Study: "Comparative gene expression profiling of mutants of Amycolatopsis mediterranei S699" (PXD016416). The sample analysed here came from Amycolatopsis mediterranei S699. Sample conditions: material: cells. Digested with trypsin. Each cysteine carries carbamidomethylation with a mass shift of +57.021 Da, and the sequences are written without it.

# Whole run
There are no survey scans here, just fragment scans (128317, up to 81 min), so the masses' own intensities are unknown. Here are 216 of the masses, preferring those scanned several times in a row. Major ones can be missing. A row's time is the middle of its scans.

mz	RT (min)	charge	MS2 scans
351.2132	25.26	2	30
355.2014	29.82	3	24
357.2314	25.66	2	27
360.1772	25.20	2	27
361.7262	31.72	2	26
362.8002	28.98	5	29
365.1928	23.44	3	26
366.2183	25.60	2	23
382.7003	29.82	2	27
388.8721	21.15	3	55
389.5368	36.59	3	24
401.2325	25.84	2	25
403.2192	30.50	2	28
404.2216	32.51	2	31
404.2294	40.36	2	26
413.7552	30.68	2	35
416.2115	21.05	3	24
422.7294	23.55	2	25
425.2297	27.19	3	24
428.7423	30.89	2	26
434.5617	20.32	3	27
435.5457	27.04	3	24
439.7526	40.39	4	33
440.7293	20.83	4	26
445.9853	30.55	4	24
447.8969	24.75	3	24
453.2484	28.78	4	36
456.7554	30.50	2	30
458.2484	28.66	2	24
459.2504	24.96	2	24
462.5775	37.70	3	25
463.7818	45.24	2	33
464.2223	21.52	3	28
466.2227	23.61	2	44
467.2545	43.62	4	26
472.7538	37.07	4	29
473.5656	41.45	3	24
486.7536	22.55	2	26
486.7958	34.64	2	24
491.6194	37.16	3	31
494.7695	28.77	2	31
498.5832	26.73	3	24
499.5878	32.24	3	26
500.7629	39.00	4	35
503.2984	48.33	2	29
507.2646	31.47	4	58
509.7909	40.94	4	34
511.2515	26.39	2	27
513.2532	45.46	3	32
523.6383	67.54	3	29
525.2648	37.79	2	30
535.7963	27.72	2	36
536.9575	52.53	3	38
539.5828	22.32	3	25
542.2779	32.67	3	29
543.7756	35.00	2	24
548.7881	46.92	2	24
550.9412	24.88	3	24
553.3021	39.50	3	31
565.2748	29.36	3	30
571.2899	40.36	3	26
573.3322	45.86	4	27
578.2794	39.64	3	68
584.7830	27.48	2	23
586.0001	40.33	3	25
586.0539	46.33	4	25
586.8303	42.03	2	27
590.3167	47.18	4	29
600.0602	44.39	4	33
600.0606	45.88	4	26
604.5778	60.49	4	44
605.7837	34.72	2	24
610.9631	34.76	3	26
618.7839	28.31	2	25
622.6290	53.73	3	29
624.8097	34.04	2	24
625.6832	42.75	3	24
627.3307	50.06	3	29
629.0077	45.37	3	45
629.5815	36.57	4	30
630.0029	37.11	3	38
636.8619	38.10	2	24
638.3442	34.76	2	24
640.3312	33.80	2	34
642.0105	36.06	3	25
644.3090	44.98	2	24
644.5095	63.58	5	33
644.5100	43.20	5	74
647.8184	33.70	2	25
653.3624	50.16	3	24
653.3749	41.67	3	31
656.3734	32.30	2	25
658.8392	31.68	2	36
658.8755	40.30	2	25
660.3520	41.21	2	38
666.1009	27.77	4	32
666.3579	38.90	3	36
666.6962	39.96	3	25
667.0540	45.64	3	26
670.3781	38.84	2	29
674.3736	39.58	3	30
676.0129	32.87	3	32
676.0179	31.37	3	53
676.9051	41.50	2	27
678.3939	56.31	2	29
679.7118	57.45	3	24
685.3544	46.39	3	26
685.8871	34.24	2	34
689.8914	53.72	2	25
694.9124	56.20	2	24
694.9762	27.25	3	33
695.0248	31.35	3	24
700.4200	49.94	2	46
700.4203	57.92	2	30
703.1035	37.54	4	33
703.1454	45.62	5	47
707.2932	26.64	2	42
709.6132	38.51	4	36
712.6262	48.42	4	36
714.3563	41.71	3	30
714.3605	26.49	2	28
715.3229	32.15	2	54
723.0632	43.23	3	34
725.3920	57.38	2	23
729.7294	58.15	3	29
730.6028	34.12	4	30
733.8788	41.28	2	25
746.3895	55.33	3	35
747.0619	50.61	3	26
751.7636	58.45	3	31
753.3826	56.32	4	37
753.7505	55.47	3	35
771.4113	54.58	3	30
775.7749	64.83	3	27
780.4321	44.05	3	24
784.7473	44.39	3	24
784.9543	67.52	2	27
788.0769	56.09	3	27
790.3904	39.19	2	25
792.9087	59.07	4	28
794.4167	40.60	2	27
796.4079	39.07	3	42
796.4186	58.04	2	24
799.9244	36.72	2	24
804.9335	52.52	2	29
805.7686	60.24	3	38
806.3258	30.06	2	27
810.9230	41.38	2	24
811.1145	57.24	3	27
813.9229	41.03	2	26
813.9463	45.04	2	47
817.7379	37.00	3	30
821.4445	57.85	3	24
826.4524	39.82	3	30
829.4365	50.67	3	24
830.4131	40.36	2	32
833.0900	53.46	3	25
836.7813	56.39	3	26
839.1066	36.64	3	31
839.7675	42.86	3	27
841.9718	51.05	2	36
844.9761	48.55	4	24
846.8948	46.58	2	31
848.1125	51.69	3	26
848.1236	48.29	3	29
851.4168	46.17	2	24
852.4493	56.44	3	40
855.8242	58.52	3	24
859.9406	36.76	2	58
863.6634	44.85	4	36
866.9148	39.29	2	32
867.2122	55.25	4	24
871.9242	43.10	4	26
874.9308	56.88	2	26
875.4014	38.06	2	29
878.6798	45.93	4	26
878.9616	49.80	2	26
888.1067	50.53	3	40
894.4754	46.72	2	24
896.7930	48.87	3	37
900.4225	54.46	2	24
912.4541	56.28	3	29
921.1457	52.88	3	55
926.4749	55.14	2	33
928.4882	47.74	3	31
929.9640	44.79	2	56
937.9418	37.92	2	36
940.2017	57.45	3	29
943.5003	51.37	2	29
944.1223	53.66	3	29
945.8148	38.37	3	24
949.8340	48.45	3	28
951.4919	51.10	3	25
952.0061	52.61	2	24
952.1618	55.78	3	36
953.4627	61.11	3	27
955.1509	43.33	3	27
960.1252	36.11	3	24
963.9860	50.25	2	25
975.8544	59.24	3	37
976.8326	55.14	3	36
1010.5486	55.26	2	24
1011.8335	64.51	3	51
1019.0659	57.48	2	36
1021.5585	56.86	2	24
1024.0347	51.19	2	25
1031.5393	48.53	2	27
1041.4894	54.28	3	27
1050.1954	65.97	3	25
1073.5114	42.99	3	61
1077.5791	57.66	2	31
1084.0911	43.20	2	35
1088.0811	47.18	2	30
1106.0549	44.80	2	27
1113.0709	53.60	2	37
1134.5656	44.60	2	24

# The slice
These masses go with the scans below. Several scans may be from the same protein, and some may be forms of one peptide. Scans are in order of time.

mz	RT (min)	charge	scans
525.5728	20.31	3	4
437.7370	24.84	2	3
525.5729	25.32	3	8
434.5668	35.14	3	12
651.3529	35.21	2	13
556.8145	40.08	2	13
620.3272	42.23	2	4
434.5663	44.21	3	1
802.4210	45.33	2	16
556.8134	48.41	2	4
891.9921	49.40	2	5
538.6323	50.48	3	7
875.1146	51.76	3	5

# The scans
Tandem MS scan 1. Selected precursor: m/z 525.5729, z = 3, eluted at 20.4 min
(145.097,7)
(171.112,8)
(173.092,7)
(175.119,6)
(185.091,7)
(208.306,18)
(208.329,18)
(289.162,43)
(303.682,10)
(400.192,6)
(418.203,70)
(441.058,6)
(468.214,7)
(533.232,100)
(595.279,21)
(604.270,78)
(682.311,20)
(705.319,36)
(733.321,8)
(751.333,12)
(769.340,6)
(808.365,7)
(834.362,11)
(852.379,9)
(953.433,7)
Candidate sequences: {"VAEHGTSSTTADEGGR": 0.99}
Matched peaks:
y1 175.119
y3 289.162
y4 418.203
y5 533.232
y6 604.270
y7 705.319
b2 171.112
b6 595.279
b7 682.311
b8 769.340
y4-H2O 400.192
b8-H2O 751.333
b9-H2O 852.379
b10-H2O 953.433
internal TA-CO 145.097
internal TA 173.092

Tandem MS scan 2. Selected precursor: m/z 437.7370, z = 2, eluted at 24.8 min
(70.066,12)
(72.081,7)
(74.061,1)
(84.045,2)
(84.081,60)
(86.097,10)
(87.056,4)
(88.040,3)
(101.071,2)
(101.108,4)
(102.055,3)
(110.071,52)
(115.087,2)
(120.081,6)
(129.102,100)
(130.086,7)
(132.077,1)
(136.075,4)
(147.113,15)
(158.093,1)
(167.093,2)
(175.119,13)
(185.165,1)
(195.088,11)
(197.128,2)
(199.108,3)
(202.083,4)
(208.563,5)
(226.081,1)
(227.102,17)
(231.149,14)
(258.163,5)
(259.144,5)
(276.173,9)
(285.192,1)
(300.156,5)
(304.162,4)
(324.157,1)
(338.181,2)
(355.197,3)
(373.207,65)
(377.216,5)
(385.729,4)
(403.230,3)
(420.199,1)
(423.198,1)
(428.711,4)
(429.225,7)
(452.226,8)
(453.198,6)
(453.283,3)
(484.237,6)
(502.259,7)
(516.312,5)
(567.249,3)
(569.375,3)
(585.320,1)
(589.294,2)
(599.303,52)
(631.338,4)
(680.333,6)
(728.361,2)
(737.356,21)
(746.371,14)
Candidate sequences: {"KFPEPEK": 0.98}
Matched peaks:
y1 147.113
y3 373.207
y5 599.303
y5++ 300.156
y6 746.371
b2 276.173
b6 728.361
y1-H2O 129.102
y1-NH3 130.086
y3-H2O 355.197
y4-H2O 484.237
b2-NH3 259.144
a1 101.108
precursor-NH3++ 429.225
internal PEP 324.157
internal PEPE 453.198
Imm-P 70.066
Imm-E-H2O 84.045
Imm-K-NH3 84.081
Imm-E 102.055
Imm-F 120.081
Probable second peptide in the scan: HGLDNYR (2+, m/z 437.71): y1 175.119, b2 195.088, y2 338.181, b4 423.198, y3 452.226, y4 567.249, y5 680.333, y6 737.356

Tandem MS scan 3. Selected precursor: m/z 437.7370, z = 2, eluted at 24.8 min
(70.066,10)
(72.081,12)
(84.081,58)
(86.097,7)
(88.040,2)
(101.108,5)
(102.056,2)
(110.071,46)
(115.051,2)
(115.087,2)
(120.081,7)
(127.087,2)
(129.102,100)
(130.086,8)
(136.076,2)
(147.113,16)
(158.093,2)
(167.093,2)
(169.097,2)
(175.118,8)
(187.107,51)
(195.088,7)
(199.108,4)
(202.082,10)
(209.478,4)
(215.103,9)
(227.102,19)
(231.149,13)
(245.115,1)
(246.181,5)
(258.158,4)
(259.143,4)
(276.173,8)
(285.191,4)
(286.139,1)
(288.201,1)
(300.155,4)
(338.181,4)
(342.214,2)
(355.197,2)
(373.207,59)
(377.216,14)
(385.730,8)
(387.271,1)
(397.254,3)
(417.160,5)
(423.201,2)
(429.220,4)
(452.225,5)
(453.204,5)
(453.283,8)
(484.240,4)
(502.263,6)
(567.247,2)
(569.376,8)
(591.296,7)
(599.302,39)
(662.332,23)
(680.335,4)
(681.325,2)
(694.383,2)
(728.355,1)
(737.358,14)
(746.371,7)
Same precursor as scan 2 and at about the same time. Recurring here: that scan's b2, b6, y1, y3, y5, y5++ and y6.
Candidate sequences: {"KFPEPEK": 0.98}
Matched peaks:
y1 147.113
y3 373.207
y5 599.302
y5++ 300.155
y6 746.371
b2 276.173
b4 502.263
b6 728.355
y1-H2O 129.102
y1-NH3 130.086
y3-H2O 355.197
y4-H2O 484.240
b2-H2O 258.158
b2-NH3 259.143
a1 101.108
precursor-NH3++ 429.220
Imm-P 70.066
Imm-K-NH3 84.081
Imm-E 102.056
Imm-F 120.081
Probable second peptide in the scan: HGLDNYR (2+, m/z 437.71): y1 175.118, b2 195.088, y2 338.181, b4 423.201, y3 452.225, y4 567.247, y5 680.335, y6 737.358

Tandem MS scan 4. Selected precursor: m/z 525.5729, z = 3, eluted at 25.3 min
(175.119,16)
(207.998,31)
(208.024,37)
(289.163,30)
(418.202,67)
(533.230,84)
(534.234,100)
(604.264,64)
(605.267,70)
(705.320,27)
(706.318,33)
Same precursor as scan 1, but 5 min later. The peaks in common include that scan's y1, y3, y4, y5, y6 and y7.
Candidate sequences: {"VAEHGTSSTTADEGGR": 0.90}
Matched peaks:
y1 175.119
y3 289.163
y4 418.202
y5 533.230
y6 604.264
y7 705.320

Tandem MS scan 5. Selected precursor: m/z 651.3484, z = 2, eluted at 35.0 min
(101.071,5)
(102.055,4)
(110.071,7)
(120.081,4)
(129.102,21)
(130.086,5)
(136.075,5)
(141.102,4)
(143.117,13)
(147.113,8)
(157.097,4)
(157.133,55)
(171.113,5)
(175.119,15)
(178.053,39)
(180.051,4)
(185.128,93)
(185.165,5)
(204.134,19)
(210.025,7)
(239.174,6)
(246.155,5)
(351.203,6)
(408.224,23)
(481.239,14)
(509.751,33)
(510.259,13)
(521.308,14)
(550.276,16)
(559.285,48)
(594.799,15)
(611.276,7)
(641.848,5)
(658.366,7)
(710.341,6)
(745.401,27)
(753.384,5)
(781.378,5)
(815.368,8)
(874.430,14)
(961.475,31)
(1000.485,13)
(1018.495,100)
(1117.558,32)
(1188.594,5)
Candidate sequences: {"LAVGSESHLGFGK": 0.99}
Matched peaks:
y1 147.113
y2 204.134
y3 351.203
y4 408.224
y5 521.308
y6 658.366
y7 745.401
y9 961.475
y9++ 481.239
y10 1018.495
y10++ 509.751
y11 1117.558
y11++ 559.285
y12 1188.594
y12++ 594.799
b2 185.128
b8 781.378
y1-H2O 129.102
y1-NH3 130.086
y10-H2O 1000.485
y11-H2O++ 550.276
a2 157.133
a8 753.384
internal AV-CO 143.117
internal VG 157.097
internal AV 171.113
Imm-E 102.055
Imm-H 110.071
Imm-F 120.081

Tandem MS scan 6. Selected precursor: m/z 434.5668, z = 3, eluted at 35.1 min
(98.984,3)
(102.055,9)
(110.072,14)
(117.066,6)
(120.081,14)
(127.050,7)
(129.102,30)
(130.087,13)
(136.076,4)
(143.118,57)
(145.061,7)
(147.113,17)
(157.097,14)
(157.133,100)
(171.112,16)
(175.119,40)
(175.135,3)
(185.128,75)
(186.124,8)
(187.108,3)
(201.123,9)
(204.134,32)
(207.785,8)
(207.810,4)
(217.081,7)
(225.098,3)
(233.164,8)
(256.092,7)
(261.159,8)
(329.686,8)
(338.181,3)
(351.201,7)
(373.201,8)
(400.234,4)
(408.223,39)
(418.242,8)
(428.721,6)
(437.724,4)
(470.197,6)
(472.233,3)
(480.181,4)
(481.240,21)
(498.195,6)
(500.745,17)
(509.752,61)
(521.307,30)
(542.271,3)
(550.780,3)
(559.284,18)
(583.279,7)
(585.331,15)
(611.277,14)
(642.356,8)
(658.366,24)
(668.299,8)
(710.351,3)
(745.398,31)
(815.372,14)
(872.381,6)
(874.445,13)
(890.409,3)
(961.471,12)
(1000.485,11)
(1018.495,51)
Same neutral mass as scan 5, at another charge and at about the same time. The peaks in common include scan 5's y5, y6, y7, y9, y9++, y10, y10++ and y11++.
Candidate sequences: {"LAVGSESHLGFGK": 0.99}
Matched peaks:
y1 147.113
y2 204.134
y3 351.201
y4 408.223
y5 521.307
y5++ 261.159
y6 658.366
y6++ 329.686
y7 745.398
y7++ 373.201
y8 874.445
y8++ 437.724
y9 961.471
y9++ 481.240
y10 1018.495
y10++ 509.752
y11++ 559.284
b2 185.128
y1-H2O 129.102
y1-NH3 130.087
y2-H2O 186.124
y2-NH3 187.108
y8-H2O++ 428.721
y9-H2O++ 472.233
y10-H2O 1000.485
y10-H2O++ 500.745
a2 157.133
internal GS-CO 117.066
internal GS-H2O 127.050
internal AV-CO 143.118
internal GS 145.061
internal VG 157.097
internal AV 171.112
internal SE 217.081
internal SH 225.098
internal SHL 338.181
Imm-E 102.055
Imm-H 110.072
Imm-F 120.081

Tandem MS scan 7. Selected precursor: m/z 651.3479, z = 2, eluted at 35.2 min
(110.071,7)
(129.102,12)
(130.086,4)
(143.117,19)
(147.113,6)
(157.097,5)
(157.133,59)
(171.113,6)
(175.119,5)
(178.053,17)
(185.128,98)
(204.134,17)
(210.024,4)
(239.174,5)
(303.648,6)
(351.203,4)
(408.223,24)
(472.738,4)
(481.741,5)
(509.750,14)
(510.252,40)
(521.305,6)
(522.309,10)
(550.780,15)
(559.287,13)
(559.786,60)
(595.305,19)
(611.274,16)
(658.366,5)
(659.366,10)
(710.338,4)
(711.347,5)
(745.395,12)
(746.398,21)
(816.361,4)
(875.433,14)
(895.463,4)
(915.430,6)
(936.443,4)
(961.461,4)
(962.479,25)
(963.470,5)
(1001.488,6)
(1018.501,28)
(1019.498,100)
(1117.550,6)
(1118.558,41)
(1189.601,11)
Same precursor as scan 5 and at about the same time. Recurring here: that scan's y5, y6, y7, y9, y10, y10++, y11 and y11++.
Candidate sequences: {"LAVGSESHLGFGK": 0.99}
Matched peaks:
y1 147.113
y2 204.134
y3 351.203
y4 408.223
y5 521.305
y6 658.366
y7 745.395
y9 961.461
y10 1018.501
y10++ 509.750
y11 1117.550
y11++ 559.287
b2 185.128
y1-H2O 129.102
y1-NH3 130.086
y11-NH3++ 550.780
a2 157.133
internal AV-CO 143.117
internal VG 157.097
internal AV 171.113
Imm-H 110.071

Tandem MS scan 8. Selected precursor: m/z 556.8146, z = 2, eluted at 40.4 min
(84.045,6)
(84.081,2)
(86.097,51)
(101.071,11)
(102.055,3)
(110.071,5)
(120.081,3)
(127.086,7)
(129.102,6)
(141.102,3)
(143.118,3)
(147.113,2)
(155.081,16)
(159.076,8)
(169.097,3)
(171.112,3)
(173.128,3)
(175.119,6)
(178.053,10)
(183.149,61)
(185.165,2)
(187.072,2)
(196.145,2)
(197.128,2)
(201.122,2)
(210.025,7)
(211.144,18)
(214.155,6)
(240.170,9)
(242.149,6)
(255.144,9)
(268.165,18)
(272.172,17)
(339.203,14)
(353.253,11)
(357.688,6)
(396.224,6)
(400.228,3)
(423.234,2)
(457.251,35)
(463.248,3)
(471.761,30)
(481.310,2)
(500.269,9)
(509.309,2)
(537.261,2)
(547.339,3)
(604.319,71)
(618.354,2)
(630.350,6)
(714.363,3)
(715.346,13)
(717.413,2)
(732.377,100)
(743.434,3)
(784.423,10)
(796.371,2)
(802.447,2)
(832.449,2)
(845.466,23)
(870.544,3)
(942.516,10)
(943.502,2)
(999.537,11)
Candidate sequences: {"LGPIQFGQPR": 0.99}
Matched peaks:
y1 175.119
y2 272.172
y3 400.228
y4 457.251
y5 604.319
y6 732.377
y7 845.466
y7++ 423.234
y8 942.516
y8++ 471.761
y9 999.537
y9++ 500.269
b2 171.112
b3 268.165
b5 509.309
y2-NH3 255.144
y6-NH3 715.346
y8-NH3++ 463.248
a2 143.118
a3 240.170
a5 481.310
internal GP-CO 127.086
internal GP 155.081
internal PI-CO 183.149
internal PI 211.144
internal IQ-CO 214.155
internal IQ 242.149
internal PIQ 339.203
internal GPIQ 396.224
Imm-Q-NH3 84.045
Imm-L/I 86.097
Imm-Q 101.071
Imm-F 120.081

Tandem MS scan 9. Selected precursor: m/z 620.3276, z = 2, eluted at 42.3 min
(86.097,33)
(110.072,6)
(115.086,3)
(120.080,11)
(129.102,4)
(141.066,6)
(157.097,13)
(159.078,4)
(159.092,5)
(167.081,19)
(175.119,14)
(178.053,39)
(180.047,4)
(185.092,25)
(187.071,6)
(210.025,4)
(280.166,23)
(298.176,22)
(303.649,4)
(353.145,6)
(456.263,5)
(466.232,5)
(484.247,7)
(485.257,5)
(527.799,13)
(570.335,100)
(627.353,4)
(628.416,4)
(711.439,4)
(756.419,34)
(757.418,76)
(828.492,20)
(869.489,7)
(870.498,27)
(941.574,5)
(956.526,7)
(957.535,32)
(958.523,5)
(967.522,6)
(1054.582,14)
Candidate sequences: {"ADPSLWPQAVR": 0.99}
Matched peaks:
y1 175.119
y5 570.335
y6 756.419
y7 869.489
y8 956.526
b2 187.071
b5 484.247
y4-NH3 456.263
b4-H2O 353.145
b5-H2O 466.232
a2 159.078
internal PSL-H2O 280.166
internal PSL 298.176
Imm-L/I 86.097
Imm-W 159.092

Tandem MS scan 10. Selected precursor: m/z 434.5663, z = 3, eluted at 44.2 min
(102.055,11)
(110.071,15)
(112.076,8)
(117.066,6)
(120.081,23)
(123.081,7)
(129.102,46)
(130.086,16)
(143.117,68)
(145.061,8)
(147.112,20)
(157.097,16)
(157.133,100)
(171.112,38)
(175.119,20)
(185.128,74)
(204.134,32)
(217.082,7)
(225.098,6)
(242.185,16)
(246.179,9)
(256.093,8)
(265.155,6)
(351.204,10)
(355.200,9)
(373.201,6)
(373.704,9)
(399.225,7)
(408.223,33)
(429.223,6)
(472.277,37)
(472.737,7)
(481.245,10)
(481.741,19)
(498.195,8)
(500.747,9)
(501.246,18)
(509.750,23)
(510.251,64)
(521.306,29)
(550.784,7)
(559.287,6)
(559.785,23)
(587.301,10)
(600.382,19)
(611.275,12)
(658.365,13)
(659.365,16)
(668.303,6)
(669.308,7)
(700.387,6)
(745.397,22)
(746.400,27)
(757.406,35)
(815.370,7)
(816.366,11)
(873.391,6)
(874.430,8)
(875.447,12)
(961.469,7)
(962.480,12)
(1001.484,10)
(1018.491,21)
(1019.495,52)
The same precursor as scan 6, but 9 min later. The peaks in common include that scan's y5, y6, y7, y7++, y9, y10, y10++ and y11++.
Candidate sequences: {"LAVGSESHLGFGK": 0.99}
Matched peaks:
y1 147.112
y2 204.134
y3 351.204
y4 408.223
y5 521.306
y6 658.365
y7 745.397
y7++ 373.201
y9 961.469
y10 1018.491
y10++ 509.750
y11++ 559.287
b2 185.128
y1-H2O 129.102
y1-NH3 130.086
y10-H2O++ 500.747
a2 157.133
internal GS-CO 117.066
internal AV-CO 143.117
internal GS 145.061
internal VG 157.097
internal AV 171.112
internal SE 217.082
internal SH 225.098
Imm-E 102.055
Imm-H 110.071
Imm-F 120.081

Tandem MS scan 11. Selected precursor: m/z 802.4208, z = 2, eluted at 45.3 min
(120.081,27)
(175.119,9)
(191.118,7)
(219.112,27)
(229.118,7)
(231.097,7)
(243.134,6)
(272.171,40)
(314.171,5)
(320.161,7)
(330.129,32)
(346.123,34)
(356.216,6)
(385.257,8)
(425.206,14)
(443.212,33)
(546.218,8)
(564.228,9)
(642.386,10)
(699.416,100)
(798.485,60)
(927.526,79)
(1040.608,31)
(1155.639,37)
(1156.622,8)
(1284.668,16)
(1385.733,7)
Candidate sequences: {"FATEDIEVGGTVIPR": 0.99}
Matched peaks:
y1 175.119
y2 272.171
y3 385.257
y6 642.386
y7 699.416
y8 798.485
y9 927.526
y10 1040.608
y11 1155.639
y12 1284.668
y13 1385.733
b2 219.112
b3 320.161
b5 564.228
b5-H2O 546.218
a2 191.118
internal DI 229.118
internal TE 231.097
internal IE 243.134
internal TED 346.123
Imm-F 120.081

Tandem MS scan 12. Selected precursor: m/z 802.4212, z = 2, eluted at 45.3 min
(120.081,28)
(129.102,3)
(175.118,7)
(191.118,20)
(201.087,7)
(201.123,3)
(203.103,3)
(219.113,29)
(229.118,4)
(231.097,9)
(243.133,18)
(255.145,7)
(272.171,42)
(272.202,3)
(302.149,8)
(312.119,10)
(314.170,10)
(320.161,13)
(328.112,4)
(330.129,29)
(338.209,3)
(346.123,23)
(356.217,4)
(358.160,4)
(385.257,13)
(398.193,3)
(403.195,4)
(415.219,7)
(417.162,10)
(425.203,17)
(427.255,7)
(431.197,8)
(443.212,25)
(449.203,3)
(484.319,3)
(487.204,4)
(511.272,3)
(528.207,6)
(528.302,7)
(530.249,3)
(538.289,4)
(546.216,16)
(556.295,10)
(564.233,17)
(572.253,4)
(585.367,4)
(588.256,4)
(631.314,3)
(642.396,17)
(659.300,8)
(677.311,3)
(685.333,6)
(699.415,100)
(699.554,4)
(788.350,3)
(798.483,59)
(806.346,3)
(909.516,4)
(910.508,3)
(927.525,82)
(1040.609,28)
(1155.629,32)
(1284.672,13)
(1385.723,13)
Same precursor as scan 11 and at about the same time. Shared peaks include scan 11's y6, y7, y8, y9, y10, y11, y12 and y13.
Candidate sequences: {"FATEDIEVGGTVIPR": 0.99}
Matched peaks:
y1 175.118
y2 272.171
y3 385.257
y4 484.319
y5 585.367
y6 642.396
y7 699.415
y8 798.483
y9 927.525
y10 1040.609
y11 1155.629
y12 1284.672
y13 1385.723
b2 219.113
b3 320.161
b4 449.203
b5 564.233
b6 677.311
b7 806.346
y2-NH3 255.145
y9-H2O 909.516
y9-NH3 910.508
b3-H2O 302.149
b4-H2O 431.197
b5-H2O 546.216
b6-H2O 659.300
b7-H2O 788.350
a2 191.118
internal TV 201.123
internal TE-CO 203.103
internal DI 229.118
internal TE 231.097
internal IE 243.133
internal TED-H2O 328.112
internal TED 346.123
internal EDI 358.160
internal ATED 417.162
internal EDIE 487.204
Imm-F 120.081

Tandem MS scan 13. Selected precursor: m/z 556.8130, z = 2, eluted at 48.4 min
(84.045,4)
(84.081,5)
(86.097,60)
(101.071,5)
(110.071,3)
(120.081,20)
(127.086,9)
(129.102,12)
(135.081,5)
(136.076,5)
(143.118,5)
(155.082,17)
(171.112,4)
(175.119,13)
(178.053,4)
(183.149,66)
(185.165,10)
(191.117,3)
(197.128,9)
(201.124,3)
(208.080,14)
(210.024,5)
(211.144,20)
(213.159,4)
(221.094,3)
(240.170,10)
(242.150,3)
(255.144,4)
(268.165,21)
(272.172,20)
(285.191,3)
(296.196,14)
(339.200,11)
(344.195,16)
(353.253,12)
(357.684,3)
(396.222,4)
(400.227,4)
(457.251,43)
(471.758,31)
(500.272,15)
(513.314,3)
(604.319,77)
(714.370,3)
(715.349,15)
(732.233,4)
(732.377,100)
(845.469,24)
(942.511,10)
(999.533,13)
Same precursor as scan 8, but 8 min later. Shared peaks include scan 8's y4, y5, y6, y7, y8, y8++, y9 and y9++.
Candidate sequences: {"LGPIQFGQPR": 0.99}
Matched peaks:
y1 175.119
y2 272.172
y3 400.227
y4 457.251
y5 604.319
y6 732.377
y7 845.469
y8 942.511
y8++ 471.758
y9 999.533
y9++ 500.272
b2 171.112
b3 268.165
y2-NH3 255.144
y6-NH3 715.349
a2 143.118
a3 240.170
internal GP-CO 127.086
internal GP 155.082
internal PI-CO 183.149
internal PI 211.144
internal IQ 242.150
internal PIQ 339.200
internal GPIQ 396.222
Imm-Q-NH3 84.045
Imm-L/I 86.097
Imm-Q 101.071
Imm-F 120.081

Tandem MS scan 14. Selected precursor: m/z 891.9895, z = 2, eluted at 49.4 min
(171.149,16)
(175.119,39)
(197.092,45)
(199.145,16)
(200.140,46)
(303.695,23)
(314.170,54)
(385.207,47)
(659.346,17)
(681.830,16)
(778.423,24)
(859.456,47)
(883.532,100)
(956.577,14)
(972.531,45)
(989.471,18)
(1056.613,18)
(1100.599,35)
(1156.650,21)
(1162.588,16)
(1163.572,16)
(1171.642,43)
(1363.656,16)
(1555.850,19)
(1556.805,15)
Candidate sequences: {"NLPSSLAQLSLGEQVAR": 0.90}
Matched peaks:
y1 175.119
y6 659.346
y8 859.456
y9 972.531
y10 1100.599
y11 1171.642
y15 1555.850
y15++ 778.423
a2 200.140
internal LPSS 385.207

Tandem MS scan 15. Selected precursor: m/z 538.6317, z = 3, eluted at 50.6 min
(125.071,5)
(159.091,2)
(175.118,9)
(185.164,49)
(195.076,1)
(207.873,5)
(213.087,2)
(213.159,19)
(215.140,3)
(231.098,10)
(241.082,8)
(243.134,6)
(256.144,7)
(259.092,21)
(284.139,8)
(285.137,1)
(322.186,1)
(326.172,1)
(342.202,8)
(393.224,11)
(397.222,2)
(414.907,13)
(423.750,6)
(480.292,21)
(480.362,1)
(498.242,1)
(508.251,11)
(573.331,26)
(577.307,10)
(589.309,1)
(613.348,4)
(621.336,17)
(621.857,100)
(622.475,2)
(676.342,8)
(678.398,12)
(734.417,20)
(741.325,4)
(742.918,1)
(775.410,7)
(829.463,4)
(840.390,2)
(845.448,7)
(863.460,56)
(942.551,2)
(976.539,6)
Candidate sequences: {"EEIPWILRPGFTR": 0.99}
Matched peaks:
y1 175.118
y5 577.307
y7++ 423.750
y8++ 480.292
y9++ 573.331
y10++ 621.857
y10+++ 414.907
y11++ 678.398
y12++ 742.918
b2 259.092
y7-NH3 829.463
y8-NH3 942.551
y10-NH3++ 613.348
b2-H2O 241.082
b7-H2O 863.460
a2 231.098
internal EI-CO 215.140
internal EI 243.134
internal PW-CO 256.144
internal PW 284.139
internal IPW 397.222
Imm-W 159.091
Probable second peptide in the scan: VIELIDAFR (2+, m/z 538.31): b2 213.159, y2 322.186, b3 342.202, y3 393.224, y4 508.251, y5 621.336, y6 734.417, y8 976.539

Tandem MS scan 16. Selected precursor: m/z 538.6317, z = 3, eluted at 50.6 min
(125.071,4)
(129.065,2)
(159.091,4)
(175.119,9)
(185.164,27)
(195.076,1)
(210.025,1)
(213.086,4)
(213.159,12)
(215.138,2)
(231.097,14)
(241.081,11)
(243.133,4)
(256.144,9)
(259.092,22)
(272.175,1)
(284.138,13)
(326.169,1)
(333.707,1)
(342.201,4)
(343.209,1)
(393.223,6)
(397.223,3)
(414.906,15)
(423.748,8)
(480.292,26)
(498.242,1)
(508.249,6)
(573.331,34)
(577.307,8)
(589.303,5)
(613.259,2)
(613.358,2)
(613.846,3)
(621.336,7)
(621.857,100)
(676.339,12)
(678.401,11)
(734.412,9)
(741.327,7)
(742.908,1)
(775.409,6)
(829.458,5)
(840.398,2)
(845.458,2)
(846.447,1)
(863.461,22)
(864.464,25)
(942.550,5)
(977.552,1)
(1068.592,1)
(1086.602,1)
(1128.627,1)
The same precursor as scan 15 and at about the same time. Recurring here: that scan's y1, y5, y7++, y8++, y9++, y10++, y10+++ and y11++.
Candidate sequences: {"EEIPWILRPGFTR": 0.99}
Matched peaks:
y1 175.119
y5 577.307
y7++ 423.748
y8++ 480.292
y9++ 573.331
y10++ 621.857
y10+++ 414.906
y11++ 678.401
b2 259.092
y7-NH3 829.458
y8-NH3 942.550
y9-NH3 1128.627
y12-NH3++ 734.412
b2-H2O 241.081
b7-H2O 863.461
a2 231.097
internal EI-CO 215.138
internal EI 243.133
internal PW-CO 256.144
internal PW 284.138
internal IPW 397.223
Imm-W 159.091
Probable second peptide in the scan: VIELIDAFR (2+, m/z 538.31): b2 213.159, b3 342.201, y3 393.223, y4 508.249, y5 621.336

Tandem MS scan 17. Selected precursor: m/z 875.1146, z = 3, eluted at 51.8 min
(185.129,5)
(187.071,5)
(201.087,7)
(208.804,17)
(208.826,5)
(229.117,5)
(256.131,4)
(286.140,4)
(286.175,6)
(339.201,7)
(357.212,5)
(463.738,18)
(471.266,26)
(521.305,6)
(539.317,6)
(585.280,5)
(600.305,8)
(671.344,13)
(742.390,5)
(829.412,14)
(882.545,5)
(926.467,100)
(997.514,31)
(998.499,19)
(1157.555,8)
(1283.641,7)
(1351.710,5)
Candidate sequences: {"ALTALSLGDDAEALGEVAPSAAEPQAR": 0.90}
Matched peaks:
y4 471.266
y5 600.305
y6 671.344
y7 742.390
y8 829.412
y9 926.467
y9++ 463.738
y10 997.514
b2 185.129
b3 286.175
b4 357.212
b12 1157.555
b4-H2O 339.201
b6-H2O 539.317
internal DA 187.071
internal AE 201.087
internal EV 229.117
internal LGD 286.140

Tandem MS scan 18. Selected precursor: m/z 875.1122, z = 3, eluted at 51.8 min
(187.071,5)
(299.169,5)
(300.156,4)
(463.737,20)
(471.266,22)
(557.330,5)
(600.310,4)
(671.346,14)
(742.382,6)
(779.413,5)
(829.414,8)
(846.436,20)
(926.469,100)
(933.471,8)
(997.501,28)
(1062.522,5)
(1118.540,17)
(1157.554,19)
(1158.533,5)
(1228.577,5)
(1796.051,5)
The same precursor as scan 17 and at about the same time. Shared peaks include that scan's y4, y5, y6, y7, y8, y9, y9++ and y10.
Candidate sequences: {"ALTALSLGDDAEALGEVAPSAAEPQAR": 0.90}
Matched peaks:
y4 471.266
y5 600.310
y6 671.346
y7 742.382
y8 829.414
y9 926.469
y9++ 463.737
y10 997.501
b6 557.330
b12 1157.554
internal DA 187.071
internal LGE 300.156

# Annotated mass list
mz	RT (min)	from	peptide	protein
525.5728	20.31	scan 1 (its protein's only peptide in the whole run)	VAEHGTSSTTADEGGR	Carboxypeptidase regulatory-like domain-containing protein (A0A9R0U5R6) (rests on one peptide)
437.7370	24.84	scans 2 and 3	KFPEPEK	Cytochrome P450 (A0A9R0NR85)
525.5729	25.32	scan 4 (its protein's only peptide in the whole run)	VAEHGTSSTTADEGGR	Carboxypeptidase regulatory-like domain-containing protein (A0A9R0U5R6) (rests on one peptide)
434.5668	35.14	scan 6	LAVGSESHLGFGK	Cytochrome P450 (A0A9R0NR85)
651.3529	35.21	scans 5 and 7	LAVGSESHLGFGK	Cytochrome P450 (A0A9R0NR85)
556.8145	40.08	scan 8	LGPIQFGQPR	Cytochrome P450 (A0A9R0NR85)
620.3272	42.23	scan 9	ADPSLWPQAVR	Cytochrome P450 (A0A9R0NR85)
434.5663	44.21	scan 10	LAVGSESHLGFGK	Cytochrome P450 (A0A9R0NR85)
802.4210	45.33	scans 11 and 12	FATEDIEVGGTVIPR	Cytochrome P450 (A0A9R0NR85)
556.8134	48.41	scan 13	LGPIQFGQPR	Cytochrome P450 (A0A9R0NR85)
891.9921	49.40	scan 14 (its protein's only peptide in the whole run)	NLPSSLAQLSLGEQVAR	Uncharacterized protein (A0A9R0UDU5) (rests on one peptide)
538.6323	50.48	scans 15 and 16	EEIPWILRPGFTR	Cytochrome P450 (A0A9R0NR85)
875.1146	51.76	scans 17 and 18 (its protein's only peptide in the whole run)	ALTALSLGDDAEALGEVAPSAAEPQAR	Uncharacterized protein (A0A9R0P5J8) (rests on one peptide)

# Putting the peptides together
- Scans 2, 3, 5, 6, 7, 8, 9, 10, 11, 12, 13, 15 and 16: 6 peptides of Cytochrome P450 (RAM_03255, A0A9R0NR85). These scans cover residues 280-290, 295-319, 336-342, 348-360 and 396-408 of its 421 residues.